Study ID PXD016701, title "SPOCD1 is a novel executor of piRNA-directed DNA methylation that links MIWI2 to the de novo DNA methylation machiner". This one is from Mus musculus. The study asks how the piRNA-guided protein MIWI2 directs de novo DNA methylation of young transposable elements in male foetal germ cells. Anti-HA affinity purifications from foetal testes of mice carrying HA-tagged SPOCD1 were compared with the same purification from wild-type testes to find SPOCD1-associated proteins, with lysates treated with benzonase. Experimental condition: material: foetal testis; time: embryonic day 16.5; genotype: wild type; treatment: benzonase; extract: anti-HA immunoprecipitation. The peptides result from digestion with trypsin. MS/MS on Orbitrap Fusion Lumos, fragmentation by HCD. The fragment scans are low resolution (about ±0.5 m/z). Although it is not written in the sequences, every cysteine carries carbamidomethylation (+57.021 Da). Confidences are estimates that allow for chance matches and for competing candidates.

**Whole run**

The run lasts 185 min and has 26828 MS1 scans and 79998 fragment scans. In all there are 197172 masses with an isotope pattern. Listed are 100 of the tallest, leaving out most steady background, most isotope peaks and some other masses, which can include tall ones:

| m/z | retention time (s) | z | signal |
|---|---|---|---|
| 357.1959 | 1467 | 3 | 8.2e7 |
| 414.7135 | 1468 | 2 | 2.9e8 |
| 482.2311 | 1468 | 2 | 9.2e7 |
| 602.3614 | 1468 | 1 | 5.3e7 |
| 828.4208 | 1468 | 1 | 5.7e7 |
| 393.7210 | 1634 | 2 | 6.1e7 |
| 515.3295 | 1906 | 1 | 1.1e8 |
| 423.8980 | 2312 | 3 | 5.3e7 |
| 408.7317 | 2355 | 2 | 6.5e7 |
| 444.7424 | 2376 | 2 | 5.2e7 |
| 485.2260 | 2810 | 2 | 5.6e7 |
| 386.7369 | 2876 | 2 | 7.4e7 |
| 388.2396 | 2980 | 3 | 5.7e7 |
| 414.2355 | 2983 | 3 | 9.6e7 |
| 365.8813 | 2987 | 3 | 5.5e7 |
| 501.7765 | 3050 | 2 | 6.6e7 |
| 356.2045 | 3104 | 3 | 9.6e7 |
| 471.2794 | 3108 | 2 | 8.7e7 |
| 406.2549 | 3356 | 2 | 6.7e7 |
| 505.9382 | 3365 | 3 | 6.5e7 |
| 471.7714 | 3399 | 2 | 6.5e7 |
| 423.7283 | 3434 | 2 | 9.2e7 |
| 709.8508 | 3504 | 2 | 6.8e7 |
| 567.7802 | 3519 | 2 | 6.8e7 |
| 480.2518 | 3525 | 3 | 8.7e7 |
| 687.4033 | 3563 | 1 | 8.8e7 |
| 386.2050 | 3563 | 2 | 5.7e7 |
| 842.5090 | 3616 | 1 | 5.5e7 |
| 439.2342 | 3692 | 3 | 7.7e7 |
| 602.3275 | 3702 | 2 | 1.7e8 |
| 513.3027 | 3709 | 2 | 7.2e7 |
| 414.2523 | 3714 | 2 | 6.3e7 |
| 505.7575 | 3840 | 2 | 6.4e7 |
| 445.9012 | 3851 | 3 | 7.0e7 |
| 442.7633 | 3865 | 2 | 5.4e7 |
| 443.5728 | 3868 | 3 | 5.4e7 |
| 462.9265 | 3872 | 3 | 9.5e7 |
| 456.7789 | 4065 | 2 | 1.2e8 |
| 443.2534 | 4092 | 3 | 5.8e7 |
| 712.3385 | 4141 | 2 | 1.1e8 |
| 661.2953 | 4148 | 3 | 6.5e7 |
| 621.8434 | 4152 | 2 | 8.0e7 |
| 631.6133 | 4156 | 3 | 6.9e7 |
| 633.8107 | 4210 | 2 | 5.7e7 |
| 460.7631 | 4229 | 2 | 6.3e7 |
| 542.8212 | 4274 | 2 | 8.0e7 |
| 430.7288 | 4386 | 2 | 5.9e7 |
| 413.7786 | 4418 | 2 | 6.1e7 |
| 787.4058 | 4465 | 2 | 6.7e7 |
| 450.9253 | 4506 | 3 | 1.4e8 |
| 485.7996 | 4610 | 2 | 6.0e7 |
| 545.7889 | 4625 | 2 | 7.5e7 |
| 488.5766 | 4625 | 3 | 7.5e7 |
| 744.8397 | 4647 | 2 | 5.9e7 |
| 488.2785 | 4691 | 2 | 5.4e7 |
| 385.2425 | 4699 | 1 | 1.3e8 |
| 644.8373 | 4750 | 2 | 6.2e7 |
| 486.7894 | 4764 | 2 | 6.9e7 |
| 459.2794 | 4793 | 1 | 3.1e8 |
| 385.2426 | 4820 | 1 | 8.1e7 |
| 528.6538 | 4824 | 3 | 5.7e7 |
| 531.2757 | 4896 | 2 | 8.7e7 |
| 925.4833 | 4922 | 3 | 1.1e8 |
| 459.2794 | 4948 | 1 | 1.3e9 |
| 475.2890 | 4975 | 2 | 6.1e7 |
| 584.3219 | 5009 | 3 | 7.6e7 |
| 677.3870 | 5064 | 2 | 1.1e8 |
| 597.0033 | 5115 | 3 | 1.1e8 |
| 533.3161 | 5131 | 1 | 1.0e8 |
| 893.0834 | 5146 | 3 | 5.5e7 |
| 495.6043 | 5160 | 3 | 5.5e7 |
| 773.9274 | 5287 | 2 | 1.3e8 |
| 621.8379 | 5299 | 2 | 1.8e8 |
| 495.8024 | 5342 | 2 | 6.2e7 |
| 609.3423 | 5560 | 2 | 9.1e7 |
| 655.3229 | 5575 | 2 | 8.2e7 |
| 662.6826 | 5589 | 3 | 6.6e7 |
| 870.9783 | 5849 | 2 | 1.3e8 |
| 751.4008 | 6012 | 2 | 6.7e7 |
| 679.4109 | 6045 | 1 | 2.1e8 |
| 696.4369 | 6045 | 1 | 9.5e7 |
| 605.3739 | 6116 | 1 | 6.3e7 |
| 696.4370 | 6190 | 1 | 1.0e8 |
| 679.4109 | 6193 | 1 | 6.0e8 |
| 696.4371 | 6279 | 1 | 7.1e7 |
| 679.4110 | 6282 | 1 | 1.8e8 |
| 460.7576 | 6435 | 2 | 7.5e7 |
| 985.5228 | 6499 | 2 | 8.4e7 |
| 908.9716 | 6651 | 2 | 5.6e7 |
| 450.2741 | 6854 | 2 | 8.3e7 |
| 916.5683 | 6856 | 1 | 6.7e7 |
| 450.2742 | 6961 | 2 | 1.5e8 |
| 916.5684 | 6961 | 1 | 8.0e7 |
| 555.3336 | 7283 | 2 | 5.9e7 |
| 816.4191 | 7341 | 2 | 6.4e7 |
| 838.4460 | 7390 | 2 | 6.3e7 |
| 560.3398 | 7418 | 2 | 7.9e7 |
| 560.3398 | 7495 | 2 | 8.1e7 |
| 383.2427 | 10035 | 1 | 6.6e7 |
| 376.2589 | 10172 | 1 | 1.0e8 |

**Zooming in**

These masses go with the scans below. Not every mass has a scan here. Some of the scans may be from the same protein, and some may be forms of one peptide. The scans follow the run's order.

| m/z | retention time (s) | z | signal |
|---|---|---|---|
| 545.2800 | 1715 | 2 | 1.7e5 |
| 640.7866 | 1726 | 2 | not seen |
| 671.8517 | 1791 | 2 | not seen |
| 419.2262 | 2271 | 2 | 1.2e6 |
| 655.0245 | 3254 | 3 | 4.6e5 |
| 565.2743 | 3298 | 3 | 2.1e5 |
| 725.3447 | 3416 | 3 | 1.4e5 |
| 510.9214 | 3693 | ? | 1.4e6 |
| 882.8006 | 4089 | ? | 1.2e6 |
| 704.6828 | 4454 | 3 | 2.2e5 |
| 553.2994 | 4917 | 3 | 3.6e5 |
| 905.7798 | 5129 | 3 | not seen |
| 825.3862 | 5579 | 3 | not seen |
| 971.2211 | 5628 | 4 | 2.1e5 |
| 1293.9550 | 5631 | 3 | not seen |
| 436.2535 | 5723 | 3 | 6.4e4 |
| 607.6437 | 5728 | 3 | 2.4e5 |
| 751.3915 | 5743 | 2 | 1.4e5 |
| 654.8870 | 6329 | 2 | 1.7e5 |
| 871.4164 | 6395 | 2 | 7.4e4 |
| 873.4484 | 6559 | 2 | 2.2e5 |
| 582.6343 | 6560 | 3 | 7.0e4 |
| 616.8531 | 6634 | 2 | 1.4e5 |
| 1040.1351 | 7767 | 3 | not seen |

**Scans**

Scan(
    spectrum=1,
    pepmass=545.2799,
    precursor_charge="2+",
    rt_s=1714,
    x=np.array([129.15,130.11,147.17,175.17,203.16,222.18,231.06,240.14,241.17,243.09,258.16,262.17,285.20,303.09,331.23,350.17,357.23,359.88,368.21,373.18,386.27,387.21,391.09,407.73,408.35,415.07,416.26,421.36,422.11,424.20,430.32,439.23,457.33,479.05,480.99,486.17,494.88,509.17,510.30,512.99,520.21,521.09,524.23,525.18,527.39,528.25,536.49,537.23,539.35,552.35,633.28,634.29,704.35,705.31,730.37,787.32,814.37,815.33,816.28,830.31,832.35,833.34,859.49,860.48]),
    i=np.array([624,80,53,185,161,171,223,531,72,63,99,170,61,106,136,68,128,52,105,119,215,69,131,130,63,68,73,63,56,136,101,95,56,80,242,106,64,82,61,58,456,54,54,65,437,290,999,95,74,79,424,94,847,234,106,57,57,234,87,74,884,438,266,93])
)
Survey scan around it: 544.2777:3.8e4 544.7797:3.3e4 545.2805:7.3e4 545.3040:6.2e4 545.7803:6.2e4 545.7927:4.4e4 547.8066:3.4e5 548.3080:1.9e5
Hits:
  EKQAIEESR (high)
Source protein: OTU domain-containing protein 4 (Otud4, B2RRE7)
Assigned peaks:
175.17 → y1
262.17 → y2
391.09 → y3
520.21 → y4
633.28 → y5
704.35 → y6
832.35 → y7
480.99 → y8++
258.16 → b2
386.27 → b3
457.33 → b4
373.18 → y3-H2O
814.37 → y7-H2O
815.33 → y7-NH3
240.14 → b2-H2O
368.21 → b3-H2O
439.23 → b4-H2O
552.35 → b5-H2O
536.49 → precursor-H2O++
387.21 → b3 iso1
521.09 → y4 iso1
634.29 → y5 iso1
705.31 → y6 iso1
816.28 → y7-NH3 iso1
833.34 → y7 iso1

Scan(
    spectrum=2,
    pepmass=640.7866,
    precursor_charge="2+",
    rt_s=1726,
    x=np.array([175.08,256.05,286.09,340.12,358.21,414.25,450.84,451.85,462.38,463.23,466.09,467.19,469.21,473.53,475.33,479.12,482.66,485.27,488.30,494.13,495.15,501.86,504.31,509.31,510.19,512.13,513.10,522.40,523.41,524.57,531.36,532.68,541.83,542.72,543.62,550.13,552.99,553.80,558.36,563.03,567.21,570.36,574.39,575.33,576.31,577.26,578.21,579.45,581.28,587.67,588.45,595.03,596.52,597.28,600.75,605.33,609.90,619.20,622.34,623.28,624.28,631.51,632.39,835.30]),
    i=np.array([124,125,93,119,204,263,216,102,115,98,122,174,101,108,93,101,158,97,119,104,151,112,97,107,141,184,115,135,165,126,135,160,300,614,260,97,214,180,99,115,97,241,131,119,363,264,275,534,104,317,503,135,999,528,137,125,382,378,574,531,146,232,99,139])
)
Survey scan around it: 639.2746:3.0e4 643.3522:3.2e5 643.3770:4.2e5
Hits: unknown

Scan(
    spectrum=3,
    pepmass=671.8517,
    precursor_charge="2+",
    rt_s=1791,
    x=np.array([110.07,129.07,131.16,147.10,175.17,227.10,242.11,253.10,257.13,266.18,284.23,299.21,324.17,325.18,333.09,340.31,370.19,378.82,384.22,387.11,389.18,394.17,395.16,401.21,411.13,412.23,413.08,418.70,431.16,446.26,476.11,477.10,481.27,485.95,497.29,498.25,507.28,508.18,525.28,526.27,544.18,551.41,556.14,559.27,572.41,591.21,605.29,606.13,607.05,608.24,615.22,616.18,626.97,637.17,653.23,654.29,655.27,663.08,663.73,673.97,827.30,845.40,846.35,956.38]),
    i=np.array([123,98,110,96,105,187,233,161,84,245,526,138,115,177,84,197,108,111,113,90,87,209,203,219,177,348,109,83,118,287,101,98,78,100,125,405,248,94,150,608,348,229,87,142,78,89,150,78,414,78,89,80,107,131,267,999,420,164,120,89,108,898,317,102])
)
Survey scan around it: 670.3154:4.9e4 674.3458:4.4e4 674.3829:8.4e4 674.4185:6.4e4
Hits:
  LQGAQPTGKEEGK (high)
Source protein: MAGE family member B6B1 (Mageb6b2, A2AHM1)
Assigned peaks:
147.10 → y1
333.09 → y3
324.17 → y6++
845.40 → y8
551.41 → y11++
242.11 → b2
299.21 → b3
370.19 → b4
498.25 → b5
129.07 → y1-H2O
572.41 → y5-H2O
481.27 → b5-NH3
663.08 → precursor-H2O++
846.35 → y8 iso1

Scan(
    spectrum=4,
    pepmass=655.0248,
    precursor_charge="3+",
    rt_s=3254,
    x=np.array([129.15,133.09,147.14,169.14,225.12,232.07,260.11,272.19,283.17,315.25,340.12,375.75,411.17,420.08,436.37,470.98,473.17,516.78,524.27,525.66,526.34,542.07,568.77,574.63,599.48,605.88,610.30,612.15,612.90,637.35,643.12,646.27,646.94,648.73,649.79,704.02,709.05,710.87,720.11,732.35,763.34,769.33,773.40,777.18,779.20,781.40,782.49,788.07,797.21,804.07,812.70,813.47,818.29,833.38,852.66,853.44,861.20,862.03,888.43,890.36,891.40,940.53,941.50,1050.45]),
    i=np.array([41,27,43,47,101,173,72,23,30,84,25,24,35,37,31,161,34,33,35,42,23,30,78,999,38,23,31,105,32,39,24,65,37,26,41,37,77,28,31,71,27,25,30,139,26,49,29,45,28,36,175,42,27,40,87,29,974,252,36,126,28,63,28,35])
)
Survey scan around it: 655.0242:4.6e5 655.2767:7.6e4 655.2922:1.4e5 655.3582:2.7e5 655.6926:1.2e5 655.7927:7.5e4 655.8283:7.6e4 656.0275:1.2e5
Hits:
  [+42.0106]-SLPANQIKEPGKQSQPAK (fairly high)
Source protein: Potassium channel tetramerisation domain containing 14 (Kctd14, A0A0U1RNG7)
Assigned peaks:
147.14 → y1
315.25 → y3
940.53 → y9
470.98 → y9++
599.48 → y11++
720.11 → y13++
777.18 → y14++
812.70 → y15++
861.20 → y16++
574.63 → y16+++
612.15 → y17+++
340.12 → b3
411.17 → b4
129.15 → y1-H2O
225.12 → b2-H2O
941.50 → y9 iso1

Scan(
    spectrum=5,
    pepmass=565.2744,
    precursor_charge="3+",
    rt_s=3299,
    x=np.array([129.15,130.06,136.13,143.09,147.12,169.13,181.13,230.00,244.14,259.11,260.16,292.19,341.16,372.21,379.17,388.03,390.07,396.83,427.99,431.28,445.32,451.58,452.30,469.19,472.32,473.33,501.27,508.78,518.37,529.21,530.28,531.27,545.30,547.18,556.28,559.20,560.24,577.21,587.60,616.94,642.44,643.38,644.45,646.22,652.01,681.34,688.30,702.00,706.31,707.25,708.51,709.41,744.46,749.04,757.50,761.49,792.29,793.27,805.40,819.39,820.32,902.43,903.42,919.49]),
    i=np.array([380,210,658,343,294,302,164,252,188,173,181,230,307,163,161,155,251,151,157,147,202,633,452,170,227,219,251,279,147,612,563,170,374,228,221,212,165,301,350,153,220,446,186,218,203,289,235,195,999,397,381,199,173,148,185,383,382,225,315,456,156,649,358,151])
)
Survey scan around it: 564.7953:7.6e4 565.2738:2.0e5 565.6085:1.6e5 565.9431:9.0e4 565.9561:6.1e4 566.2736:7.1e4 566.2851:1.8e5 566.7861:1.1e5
Hits:
  YQKDEQPVEGEMLK (high)
Source protein: MAGE family member B6B1 (Mageb6b2, A2AHM1)
Assigned peaks:
147.12 → y1
260.16 → y2
577.21 → y5
706.31 → y6
805.40 → y7
902.43 → y8
451.58 → y8++
702.00 → y12++
292.19 → b2
792.29 → b6
396.83 → b6++
445.32 → b7++
587.60 → b10++
129.15 → y1-H2O
688.30 → y6-H2O
646.22 → b5-H2O
643.38 → b11-H2O++
136.13 → imm(Y)
707.25 → y6 iso1
793.27 → b6 iso1
903.42 → y8 iso1

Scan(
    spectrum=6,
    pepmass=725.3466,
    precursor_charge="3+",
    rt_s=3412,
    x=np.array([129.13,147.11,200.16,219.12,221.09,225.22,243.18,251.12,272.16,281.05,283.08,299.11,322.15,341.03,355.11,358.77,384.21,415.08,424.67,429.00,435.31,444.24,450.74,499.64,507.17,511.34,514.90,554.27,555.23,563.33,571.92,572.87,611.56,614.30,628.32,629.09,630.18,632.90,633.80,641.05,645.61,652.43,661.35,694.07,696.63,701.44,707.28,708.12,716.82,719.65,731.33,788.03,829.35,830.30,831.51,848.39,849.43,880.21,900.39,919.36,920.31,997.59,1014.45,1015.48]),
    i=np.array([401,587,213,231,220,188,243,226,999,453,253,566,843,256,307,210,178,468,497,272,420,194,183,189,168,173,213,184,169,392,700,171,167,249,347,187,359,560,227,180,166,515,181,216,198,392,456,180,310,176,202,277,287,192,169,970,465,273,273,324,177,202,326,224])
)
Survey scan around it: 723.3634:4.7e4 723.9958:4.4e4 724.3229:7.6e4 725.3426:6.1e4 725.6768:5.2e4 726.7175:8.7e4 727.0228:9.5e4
Hits:
  LEEREGDAQNLAPDDSSKTV (fairly high)
Source protein: Chromatin assembly factor 1 subunit B (Chaf1b, Q9D0N7)
Assigned peaks:
219.12 → y2
848.39 → y8
424.67 → y8++
919.36 → y9
731.33 → y14++
243.18 → b2
829.35 → b7
415.08 → b7++
900.39 → b8
450.74 → b8++
514.90 → b9++
571.92 → b10++
628.32 → b11++
511.34 → b4-NH3
719.65 → precursor-H2O+++
830.30 → b7 iso1
849.43 → y8 iso1
920.31 → y9 iso1

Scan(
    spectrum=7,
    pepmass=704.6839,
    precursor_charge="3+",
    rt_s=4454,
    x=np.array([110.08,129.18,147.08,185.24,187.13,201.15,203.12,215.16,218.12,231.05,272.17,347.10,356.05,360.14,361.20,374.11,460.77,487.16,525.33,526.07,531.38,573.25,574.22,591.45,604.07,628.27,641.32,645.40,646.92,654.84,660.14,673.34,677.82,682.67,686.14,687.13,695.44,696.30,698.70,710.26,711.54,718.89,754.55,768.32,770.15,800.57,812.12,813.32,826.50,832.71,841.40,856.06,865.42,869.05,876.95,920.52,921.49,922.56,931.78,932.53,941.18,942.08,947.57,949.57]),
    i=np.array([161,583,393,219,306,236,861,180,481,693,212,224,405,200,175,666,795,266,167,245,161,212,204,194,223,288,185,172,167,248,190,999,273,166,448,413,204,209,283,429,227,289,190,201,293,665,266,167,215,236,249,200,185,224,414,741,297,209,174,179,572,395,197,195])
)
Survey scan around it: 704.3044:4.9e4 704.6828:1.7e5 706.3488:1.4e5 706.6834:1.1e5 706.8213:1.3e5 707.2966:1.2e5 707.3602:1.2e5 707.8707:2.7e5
Hits:
  TEEEDAKCVEPLHILEAK isolated at M+1 (high)
Source protein: Potassium channel tetramerisation domain containing 14 (Kctd14, A0A0U1RNG7)
Assigned peaks:
147.08 → y1
218.12 → y2
347.10 → y3
573.25 → y5
710.26 → y6
920.52 → y8
460.77 → y8++
525.33 → y9++
654.84 → y11++
718.89 → y12++
754.55 → y13++
812.12 → y14++
876.95 → y15++
941.18 → y16++
231.05 → b2
360.14 → b3
770.15 → b13++
826.50 → b14++
947.57 → b16++
203.12 → a2
110.08 → imm(H)
921.49 → y8 iso1

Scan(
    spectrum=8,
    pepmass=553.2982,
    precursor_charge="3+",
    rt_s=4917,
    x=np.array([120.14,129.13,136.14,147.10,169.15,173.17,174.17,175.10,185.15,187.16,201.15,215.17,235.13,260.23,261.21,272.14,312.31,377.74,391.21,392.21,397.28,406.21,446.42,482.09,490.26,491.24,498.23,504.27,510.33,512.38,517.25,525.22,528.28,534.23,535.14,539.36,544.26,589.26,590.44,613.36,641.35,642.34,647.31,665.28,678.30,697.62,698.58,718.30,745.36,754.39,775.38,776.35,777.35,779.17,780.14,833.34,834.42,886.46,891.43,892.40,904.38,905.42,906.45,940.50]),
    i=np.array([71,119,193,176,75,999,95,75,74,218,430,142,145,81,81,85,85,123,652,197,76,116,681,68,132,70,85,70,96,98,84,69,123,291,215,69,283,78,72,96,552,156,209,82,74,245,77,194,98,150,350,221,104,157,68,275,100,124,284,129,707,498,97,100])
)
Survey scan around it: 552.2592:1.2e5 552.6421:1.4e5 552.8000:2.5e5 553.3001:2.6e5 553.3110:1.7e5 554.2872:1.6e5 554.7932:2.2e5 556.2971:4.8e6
Hits:
  RANVSIIADAIQCAR (high)
Source protein: MAGE family member B6B1 (Mageb6b2, A2AHM1)
Assigned peaks:
406.21 → y3
534.23 → y4
647.31 → y5
718.30 → y6
833.34 → y7
904.38 → y8
528.28 → b5
641.35 → b6
754.39 → b7
377.74 → b7++
940.50 → b9
510.33 → b5-H2O
129.13 → a1
613.36 → a6
642.34 → b6 iso1
834.42 → y7 iso1
905.42 → y8 iso1

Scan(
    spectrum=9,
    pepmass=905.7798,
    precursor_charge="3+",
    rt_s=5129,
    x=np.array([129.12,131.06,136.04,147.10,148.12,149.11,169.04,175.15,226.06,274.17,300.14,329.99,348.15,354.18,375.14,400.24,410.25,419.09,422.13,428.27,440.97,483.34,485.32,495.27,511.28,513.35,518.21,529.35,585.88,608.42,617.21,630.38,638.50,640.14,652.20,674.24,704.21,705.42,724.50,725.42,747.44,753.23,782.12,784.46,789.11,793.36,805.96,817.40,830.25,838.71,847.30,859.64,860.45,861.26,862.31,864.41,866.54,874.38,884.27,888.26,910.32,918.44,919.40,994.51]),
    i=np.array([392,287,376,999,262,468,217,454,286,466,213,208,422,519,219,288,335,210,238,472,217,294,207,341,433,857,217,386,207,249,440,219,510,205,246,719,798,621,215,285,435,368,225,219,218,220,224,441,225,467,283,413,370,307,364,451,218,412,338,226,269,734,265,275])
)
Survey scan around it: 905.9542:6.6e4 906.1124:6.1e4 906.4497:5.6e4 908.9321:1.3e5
Hits:
  IKSAIPSYYPQQYEETLSNQAER (fairly high)
Source protein: MAGE family member B6B1 (Mageb6b2, A2AHM1)
Assigned peaks:
175.15 → y1
375.14 → y3
617.21 → y5
704.21 → y6
817.40 → y7
918.44 → y8
847.30 → y14++
400.24 → b4
513.35 → b5
725.42 → y12-H2O++
495.27 → b5-H2O
485.32 → a5 or y4-H2O
136.04 → imm(Y)
919.40 → y8 iso1

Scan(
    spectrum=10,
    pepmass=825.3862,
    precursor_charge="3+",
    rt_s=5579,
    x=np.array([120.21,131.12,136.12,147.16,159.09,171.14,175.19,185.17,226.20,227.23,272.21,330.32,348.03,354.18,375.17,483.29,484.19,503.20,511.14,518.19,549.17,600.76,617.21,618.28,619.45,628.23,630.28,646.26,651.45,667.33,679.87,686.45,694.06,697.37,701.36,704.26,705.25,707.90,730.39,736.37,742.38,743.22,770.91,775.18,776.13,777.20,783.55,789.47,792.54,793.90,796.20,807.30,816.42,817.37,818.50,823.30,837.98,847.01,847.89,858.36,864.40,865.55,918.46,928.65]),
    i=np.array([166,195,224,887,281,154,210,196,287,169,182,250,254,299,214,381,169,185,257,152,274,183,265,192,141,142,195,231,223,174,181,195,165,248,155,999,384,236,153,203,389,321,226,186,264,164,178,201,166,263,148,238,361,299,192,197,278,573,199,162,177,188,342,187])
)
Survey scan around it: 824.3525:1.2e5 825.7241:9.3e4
Relative to scan 9, this peptide measures about 241.18 Da lighter. Shared peaks include that scan's y1, y3, y5, y6, y7, y8 and y14++. Moved by the same mass: that scan's b4 to 159.09 (b2 here), b5 to 272.21 (b3 here).
Hits:
  SAIPSYYPQQYEETLSNQAER (high)
Source protein: MAGE family member B6B1 (Mageb6b2, A2AHM1)
Assigned peaks:
175.19 → y1
375.17 → y3
503.20 → y4
617.21 → y5
704.26 → y6
817.37 → y7
918.46 → y8
847.01 → y14++
928.65 → y15++
159.09 → b2
272.21 → b3
131.12 → a2
136.12 → imm(Y)
705.25 → y6 iso1
818.50 → y7 iso1

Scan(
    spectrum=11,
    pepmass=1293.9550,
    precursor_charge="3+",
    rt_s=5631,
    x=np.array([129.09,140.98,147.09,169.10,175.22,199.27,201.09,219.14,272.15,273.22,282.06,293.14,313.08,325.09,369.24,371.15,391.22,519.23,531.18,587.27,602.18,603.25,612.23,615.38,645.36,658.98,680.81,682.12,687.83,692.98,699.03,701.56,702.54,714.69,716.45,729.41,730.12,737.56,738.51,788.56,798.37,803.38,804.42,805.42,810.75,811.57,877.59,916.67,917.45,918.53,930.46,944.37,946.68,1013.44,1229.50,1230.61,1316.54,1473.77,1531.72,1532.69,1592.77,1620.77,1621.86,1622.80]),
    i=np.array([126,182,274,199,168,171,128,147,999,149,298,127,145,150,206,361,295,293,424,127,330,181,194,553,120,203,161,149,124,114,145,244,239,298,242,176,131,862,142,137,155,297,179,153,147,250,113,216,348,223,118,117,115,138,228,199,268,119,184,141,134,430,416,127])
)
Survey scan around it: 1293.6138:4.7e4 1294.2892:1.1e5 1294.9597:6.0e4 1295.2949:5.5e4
Hits:
  LLYEIQNRDEQAFPALSSSSVSQSPSQNSNACVPR (fairly high)
Source protein: OTU domain-containing protein 4 (Otud4, B2RRE7)
Assigned peaks:
175.22 → y1
272.15 → y2
371.15 → y3
531.18 → y4
602.18 → y5
716.45 → y6
803.38 → y7
917.45 → y8
1229.50 → y11
615.38 → y11++
1316.54 → y12
658.98 → y12++
1531.72 → y14
946.68 → y18++
519.23 → b4
737.56 → b12++
1620.77 → b13
1013.44 → b8-NH3
1592.77 → a13
804.42 → y7 iso1
918.53 → y8 iso1
1230.61 → y11 iso1
1532.69 → y14 iso1
1621.86 → b13 iso1

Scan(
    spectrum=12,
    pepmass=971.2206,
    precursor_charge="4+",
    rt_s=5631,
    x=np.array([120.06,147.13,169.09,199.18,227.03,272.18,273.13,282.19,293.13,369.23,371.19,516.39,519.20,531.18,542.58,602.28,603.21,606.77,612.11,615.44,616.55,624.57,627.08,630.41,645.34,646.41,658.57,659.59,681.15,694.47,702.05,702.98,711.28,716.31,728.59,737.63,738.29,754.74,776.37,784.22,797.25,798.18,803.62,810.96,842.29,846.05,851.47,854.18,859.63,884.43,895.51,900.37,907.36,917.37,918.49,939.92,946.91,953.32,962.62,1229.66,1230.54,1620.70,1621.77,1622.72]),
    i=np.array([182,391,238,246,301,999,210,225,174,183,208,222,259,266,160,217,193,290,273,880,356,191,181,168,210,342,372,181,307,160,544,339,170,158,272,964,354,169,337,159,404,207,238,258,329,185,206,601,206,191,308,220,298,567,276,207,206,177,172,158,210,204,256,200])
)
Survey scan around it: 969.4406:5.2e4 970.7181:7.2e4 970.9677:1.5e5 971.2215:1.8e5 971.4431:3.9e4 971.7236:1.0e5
Hits:
  LLYEIQNRDEQAFPALSSSSVSQSPSQNSNACVPR isolated at M+2 (fairly high)
Source protein: OTU domain-containing protein 4 (Otud4, B2RRE7)
Assigned peaks:
272.18 → y2
371.19 → y3
531.18 → y4
602.28 → y5
716.31 → y6
917.37 → y8
615.44 → y11++
946.91 → y18++
227.03 → b2
519.20 → b4
702.05 → b11++
737.63 → b12++
1620.70 → b13
810.96 → b13++
900.37 → y8-NH3
1230.54 → y24-H2O++
199.18 → a2
859.63 → b14++ or y16++
120.06 → imm(F)
918.49 → y8 iso1
1621.77 → b13 iso1

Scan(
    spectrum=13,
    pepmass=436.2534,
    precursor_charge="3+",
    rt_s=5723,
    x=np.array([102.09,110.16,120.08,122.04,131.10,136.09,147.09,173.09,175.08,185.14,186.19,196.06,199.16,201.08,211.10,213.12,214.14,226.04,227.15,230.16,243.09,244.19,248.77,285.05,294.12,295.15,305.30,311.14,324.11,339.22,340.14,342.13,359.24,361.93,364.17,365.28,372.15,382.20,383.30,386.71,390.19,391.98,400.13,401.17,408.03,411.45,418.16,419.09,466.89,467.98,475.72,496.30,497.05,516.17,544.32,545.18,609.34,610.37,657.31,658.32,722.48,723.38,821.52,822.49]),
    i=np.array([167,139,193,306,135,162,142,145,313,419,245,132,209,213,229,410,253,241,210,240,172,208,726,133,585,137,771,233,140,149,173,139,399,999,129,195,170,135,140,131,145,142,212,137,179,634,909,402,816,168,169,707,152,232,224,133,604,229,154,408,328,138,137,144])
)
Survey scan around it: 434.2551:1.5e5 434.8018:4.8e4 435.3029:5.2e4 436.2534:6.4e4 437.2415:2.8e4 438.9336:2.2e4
Hits:
  ENLEVLLHLAR (high)
Source protein: Potassium channel tetramerisation domain containing 14 (Kctd14, A0A0U1RNG7)
Assigned peaks:
175.08 → y1
359.24 → y3
496.30 → y4
248.77 → y4++
609.34 → y5
305.30 → y5++
722.48 → y6
361.93 → y6++
821.52 → y7
411.45 → y7++
475.72 → y8++
244.19 → b2
226.04 → b2-H2O
340.14 → b3-NH3
102.09 → a1
110.16 → imm(H)
610.37 → y5 iso1
723.38 → y6 iso1

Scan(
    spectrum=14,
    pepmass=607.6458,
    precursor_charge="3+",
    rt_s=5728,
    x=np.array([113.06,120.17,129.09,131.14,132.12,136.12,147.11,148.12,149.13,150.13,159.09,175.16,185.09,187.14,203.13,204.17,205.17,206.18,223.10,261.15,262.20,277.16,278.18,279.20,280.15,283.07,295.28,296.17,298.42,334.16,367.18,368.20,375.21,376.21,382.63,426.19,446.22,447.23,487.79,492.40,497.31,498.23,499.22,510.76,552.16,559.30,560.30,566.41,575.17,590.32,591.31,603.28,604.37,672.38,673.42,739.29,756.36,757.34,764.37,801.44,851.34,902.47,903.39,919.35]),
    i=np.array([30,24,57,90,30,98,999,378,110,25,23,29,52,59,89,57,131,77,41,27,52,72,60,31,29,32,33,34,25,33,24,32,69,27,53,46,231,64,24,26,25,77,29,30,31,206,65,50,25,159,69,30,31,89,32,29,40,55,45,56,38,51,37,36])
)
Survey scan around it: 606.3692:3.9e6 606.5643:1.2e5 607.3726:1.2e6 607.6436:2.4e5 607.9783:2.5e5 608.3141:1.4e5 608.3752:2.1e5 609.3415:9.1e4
Hits:
  GDRYYTYTELLAISR (high)
Source protein: RIKEN cDNA 2410002F23 gene (2410002F23Rik, Q3TE80)
Assigned peaks:
175.16 → y1
262.20 → y2
375.21 → y3
446.22 → y4
559.30 → y5
672.38 → y6
801.44 → y7
902.47 → y8
756.36 → b6
919.35 → b7
510.76 → b8++
739.29 → b6-NH3
136.12 → imm(Y)
447.23 → y4 iso1
560.30 → y5 iso1
673.42 → y6 iso1
903.39 → y8 iso1

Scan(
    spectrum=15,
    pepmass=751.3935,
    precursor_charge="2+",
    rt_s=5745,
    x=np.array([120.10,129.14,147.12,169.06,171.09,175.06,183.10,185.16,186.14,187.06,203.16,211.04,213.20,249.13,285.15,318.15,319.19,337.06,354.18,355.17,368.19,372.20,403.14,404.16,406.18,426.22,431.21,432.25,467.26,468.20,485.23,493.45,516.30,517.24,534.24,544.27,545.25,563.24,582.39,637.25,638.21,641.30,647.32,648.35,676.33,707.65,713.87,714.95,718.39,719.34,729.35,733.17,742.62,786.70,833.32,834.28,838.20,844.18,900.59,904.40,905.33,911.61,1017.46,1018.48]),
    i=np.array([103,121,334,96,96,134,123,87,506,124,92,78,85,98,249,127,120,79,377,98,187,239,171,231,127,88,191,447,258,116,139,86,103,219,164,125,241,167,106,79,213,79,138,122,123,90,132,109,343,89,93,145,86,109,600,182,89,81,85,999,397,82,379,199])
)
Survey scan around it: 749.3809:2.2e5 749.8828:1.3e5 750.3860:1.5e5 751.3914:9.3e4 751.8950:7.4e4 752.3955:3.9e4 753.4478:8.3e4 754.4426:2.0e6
Against scan 8, the neutral mass is about 156.10 Da lighter. Shared peaks include scan 8's y3, y4, y5, y6, y7 and y8. Moved by the same mass: that scan's b5 to 372.20 (b4 here), b6 to 485.23 (b5 here).
Hits:
  ANVSIIADAIQCAR (high)
Source protein: MAGE family member B6B1 (Mageb6b2, A2AHM1)
Assigned peaks:
175.06 → y1
406.18 → y3
534.24 → y4
647.32 → y5
718.39 → y6
833.32 → y7
904.40 → y8
1017.46 → y9
186.14 → b2
285.15 → b3
372.20 → b4
485.23 → b5
516.30 → y4-H2O
517.24 → y4-NH3
169.06 → b2-NH3
354.18 → b4-H2O
467.26 → b5-H2O
641.30 → a7
742.62 → precursor-H2O++
719.34 → y6 iso1
834.28 → y7 iso1
905.33 → y8 iso1
1018.48 → y9 iso1

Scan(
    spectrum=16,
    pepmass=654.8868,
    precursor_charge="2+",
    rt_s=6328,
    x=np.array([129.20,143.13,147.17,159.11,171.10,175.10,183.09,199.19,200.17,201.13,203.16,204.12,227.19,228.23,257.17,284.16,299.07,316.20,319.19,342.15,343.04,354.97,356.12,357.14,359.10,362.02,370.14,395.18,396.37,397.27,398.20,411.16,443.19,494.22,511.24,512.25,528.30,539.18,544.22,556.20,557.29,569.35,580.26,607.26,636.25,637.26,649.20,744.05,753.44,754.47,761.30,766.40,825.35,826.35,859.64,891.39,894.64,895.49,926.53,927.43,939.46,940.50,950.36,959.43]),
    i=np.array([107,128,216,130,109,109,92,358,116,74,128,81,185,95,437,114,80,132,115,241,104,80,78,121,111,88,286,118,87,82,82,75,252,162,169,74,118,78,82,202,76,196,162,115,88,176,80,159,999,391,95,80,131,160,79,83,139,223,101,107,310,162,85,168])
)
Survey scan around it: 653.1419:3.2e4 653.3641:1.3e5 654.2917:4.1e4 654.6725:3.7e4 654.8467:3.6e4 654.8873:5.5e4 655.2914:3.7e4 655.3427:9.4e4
Hits:
  AANLWPSPLVIK (high)
Source protein: Estrogen receptor (Esr1, P19785)
Assigned peaks:
147.17 → y1
359.10 → y3
569.35 → y5
753.44 → y7
939.46 → y8
143.13 → b2
257.17 → b3
370.14 → b4
556.20 → b5
950.36 → b9
539.18 → b5-NH3
636.25 → b6-NH3
528.30 → a5
342.15 → a4 or y3-NH3
159.11 → imm(W)
557.29 → b5 iso1
754.47 → y7 iso1
940.50 → y8 iso1

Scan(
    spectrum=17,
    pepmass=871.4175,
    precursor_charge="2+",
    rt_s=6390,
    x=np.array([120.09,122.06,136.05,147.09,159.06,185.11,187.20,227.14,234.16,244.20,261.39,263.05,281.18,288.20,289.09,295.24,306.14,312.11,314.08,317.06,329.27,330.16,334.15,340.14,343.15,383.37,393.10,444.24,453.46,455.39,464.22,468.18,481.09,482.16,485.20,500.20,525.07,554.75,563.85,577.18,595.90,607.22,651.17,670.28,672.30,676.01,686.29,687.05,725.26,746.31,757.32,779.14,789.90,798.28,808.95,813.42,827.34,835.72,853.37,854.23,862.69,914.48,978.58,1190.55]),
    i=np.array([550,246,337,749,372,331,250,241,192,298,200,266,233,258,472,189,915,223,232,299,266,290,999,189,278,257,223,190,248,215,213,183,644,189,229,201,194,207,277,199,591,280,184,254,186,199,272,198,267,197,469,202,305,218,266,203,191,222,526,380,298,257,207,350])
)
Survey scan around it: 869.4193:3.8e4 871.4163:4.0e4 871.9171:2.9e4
Hits:
  WFFAPDGSQEALM[+15.9949]VK (high)
Source protein: V-set and transmembrane domain-containing protein 4 (Vstm4, T1NXB5)
Assigned peaks:
147.09 → y1
393.10 → y3
577.18 → y5
978.58 → y9
1190.55 → y11
595.90 → y11++
334.15 → b2
481.09 → b3
746.31 → b6-H2O
306.14 → a2
862.69 → precursor-H2O++
120.09 → imm(F)
482.16 → b3 iso1

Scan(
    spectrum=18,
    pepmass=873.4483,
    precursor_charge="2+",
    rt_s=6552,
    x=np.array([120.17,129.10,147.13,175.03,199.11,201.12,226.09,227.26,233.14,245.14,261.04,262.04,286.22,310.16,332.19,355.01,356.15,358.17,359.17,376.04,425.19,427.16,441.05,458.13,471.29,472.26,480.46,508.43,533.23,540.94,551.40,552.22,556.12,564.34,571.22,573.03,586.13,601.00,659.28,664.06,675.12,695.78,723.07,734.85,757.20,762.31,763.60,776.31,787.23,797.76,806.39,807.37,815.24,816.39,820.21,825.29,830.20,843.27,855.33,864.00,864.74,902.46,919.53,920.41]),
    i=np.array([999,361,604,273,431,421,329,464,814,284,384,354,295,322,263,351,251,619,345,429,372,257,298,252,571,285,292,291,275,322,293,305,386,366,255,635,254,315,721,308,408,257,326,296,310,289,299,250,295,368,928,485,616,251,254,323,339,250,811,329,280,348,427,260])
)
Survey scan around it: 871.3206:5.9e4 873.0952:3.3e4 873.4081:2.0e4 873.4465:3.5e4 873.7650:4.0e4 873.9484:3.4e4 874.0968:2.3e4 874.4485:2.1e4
Hits:
  ILEDMPQIFGEQVAR (high)
Source protein: Potassium channel tetramerisation domain containing 14 (Kctd14, A0A0U1RNG7)
Assigned peaks:
175.03 → y1
659.28 → y6
806.39 → y7
919.53 → y8
573.03 → y10++
695.78 → y12++
227.26 → b2
471.29 → b4
199.11 → a2
864.74 → precursor-H2O++
120.17 → imm(F)
807.37 → y7 iso1
920.41 → y8 iso1

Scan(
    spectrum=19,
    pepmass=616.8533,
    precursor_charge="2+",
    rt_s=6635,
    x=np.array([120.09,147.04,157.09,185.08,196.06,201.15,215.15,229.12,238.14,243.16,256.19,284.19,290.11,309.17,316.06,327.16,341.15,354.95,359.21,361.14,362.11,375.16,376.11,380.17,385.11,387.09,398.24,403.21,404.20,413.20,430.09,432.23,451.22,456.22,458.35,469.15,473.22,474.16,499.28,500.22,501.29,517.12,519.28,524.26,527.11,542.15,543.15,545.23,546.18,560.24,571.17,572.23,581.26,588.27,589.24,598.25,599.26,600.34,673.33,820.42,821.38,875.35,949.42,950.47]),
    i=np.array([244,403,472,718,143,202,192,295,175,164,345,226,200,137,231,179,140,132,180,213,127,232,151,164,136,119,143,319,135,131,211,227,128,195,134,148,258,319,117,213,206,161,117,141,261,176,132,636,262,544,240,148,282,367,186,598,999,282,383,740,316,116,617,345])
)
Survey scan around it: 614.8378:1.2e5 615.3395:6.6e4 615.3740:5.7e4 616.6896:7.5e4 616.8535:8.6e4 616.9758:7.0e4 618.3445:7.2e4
Hits:
  AIVEFLSNLAR (high)
Source protein: Chromatin assembly factor 1 subunit B (Chaf1b, Q9D0N7)
Assigned peaks:
359.21 → y3
473.22 → y4
560.24 → y5
673.33 → y6
820.42 → y7
949.42 → y8
581.26 → y10++
185.08 → b2
284.19 → b3
413.20 → b4
341.15 → y3-H2O
456.22 → y4-NH3
157.09 → a2
256.19 → a3
385.11 → a4
542.15 → b5-H2O or y5-H2O
120.09 → imm(F)
821.38 → y7 iso1
950.47 → y8 iso1

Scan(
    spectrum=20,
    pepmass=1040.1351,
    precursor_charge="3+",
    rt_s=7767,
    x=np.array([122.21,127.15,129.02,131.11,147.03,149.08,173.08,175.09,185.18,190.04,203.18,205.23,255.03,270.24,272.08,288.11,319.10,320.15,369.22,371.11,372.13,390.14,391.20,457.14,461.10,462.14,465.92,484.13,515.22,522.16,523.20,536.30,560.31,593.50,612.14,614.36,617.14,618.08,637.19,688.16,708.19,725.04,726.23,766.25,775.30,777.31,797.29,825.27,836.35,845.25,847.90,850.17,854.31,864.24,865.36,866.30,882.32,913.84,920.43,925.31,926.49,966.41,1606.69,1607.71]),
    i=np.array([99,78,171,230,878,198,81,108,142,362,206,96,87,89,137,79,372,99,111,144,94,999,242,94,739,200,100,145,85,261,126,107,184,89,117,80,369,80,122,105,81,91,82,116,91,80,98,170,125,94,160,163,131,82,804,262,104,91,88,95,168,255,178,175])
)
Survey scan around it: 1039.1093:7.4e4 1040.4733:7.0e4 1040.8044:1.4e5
Hits:
  [+42.0106]-M[+15.9949]EAAVGAPDGVDQGGVGPLEDETPMDAYLR (high)
Source protein: OTU domain-containing protein 4 (Otud4, B2RRE7)
Assigned peaks:
175.09 → y1
288.11 → y2
522.16 → y4
637.19 → y5
865.36 → y7
966.41 → y8
775.30 → y13++
1606.69 → y14
190.04 → b1
390.14 → b3
461.10 → b4
560.31 → b5
617.14 → b6
688.16 → b7
270.24 → y2-H2O
319.10 → b2 or y5++
882.32 → b9-H2O or y16++
391.20 → b3 iso1
462.14 → b4 iso1
618.08 → b6 iso1
866.30 → y7 iso1
1607.71 → y14 iso1

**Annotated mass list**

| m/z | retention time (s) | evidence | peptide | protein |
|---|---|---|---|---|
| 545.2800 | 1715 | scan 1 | EKQAIEESR | Otud4 |
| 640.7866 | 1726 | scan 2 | unknown | - |
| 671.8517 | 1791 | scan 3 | LQGAQPTGKEEGK | Mageb6b2 |
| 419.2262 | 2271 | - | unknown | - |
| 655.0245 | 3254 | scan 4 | [+42.0106]-SLPANQIKEPGKQSQPAK | Kctd14 |
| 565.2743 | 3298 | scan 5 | YQKDEQPVEGEMLK | Mageb6b2 |
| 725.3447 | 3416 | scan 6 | LEEREGDAQNLAPDDSSKTV | Chaf1b |
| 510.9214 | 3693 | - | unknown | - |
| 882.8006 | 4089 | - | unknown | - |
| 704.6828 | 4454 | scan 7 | TEEEDAKCVEPLHILEAK isolated at M+1 | Kctd14 |
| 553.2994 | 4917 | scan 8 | RANVSIIADAIQCAR | Mageb6b2 |
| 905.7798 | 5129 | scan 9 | IKSAIPSYYPQQYEETLSNQAER | Mageb6b2 |
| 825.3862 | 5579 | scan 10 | SAIPSYYPQQYEETLSNQAER | Mageb6b2 |
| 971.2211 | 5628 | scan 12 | LLYEIQNRDEQAFPALSSSSVSQSPSQNSNACVPR isolated at M+2 | Otud4 |
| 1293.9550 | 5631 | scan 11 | LLYEIQNRDEQAFPALSSSSVSQSPSQNSNACVPR | Otud4 |
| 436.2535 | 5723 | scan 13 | ENLEVLLHLAR | Kctd14 |
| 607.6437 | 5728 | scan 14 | GDRYYTYTELLAISR | RIKEN cDNA 2410002F23 gene (Q3TE80) |
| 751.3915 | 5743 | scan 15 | ANVSIIADAIQCAR | Mageb6b2 |
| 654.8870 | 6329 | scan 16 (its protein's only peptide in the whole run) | AANLWPSPLVIK | Esr1 (rests on one peptide) |
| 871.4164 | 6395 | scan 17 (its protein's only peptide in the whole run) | WFFAPDGSQEALM[+15.9949]VK | Vstm4 (rests on one peptide) |
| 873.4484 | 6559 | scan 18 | ILEDMPQIFGEQVAR | Kctd14 |
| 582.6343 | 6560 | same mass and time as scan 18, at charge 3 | ILEDMPQIFGEQVAR | Kctd14 |
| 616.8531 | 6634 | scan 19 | AIVEFLSNLAR | Chaf1b |
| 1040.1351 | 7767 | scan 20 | [+42.0106]-M[+15.9949]EAAVGAPDGVDQGGVGPLEDETPMDAYLR | Otud4 |

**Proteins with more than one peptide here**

- Scans 1, 11, 12 and 20: 3 peptides of OTU domain-containing protein 4 (Otud4, B2RRE7). These scans cover residues 1-30 and 448-491 of its 1107 residues.
- Scans 3, 5, 8, 9, 10 and 15: 6 peptides of MAGE family member B6B1 (Mageb6b2, A2AHM1). These scans cover residues 25-37, 93-107, 126-139 and 295-317 of its 344 residues.
- Scans 4, 7, 13 and 18: 4 peptides of Potassium channel tetramerisation domain containing 14 (Kctd14, A0A0U1RNG7). These scans cover residues 23-40, 159-173, 185-195 and 213-230 of its 287 residues.
- Scans 6 and 19: 2 peptides of Chromatin assembly factor 1 subunit B (Chaf1b, Q9D0N7). These scans cover residues 54-64 and 553-572 of its 572 residues.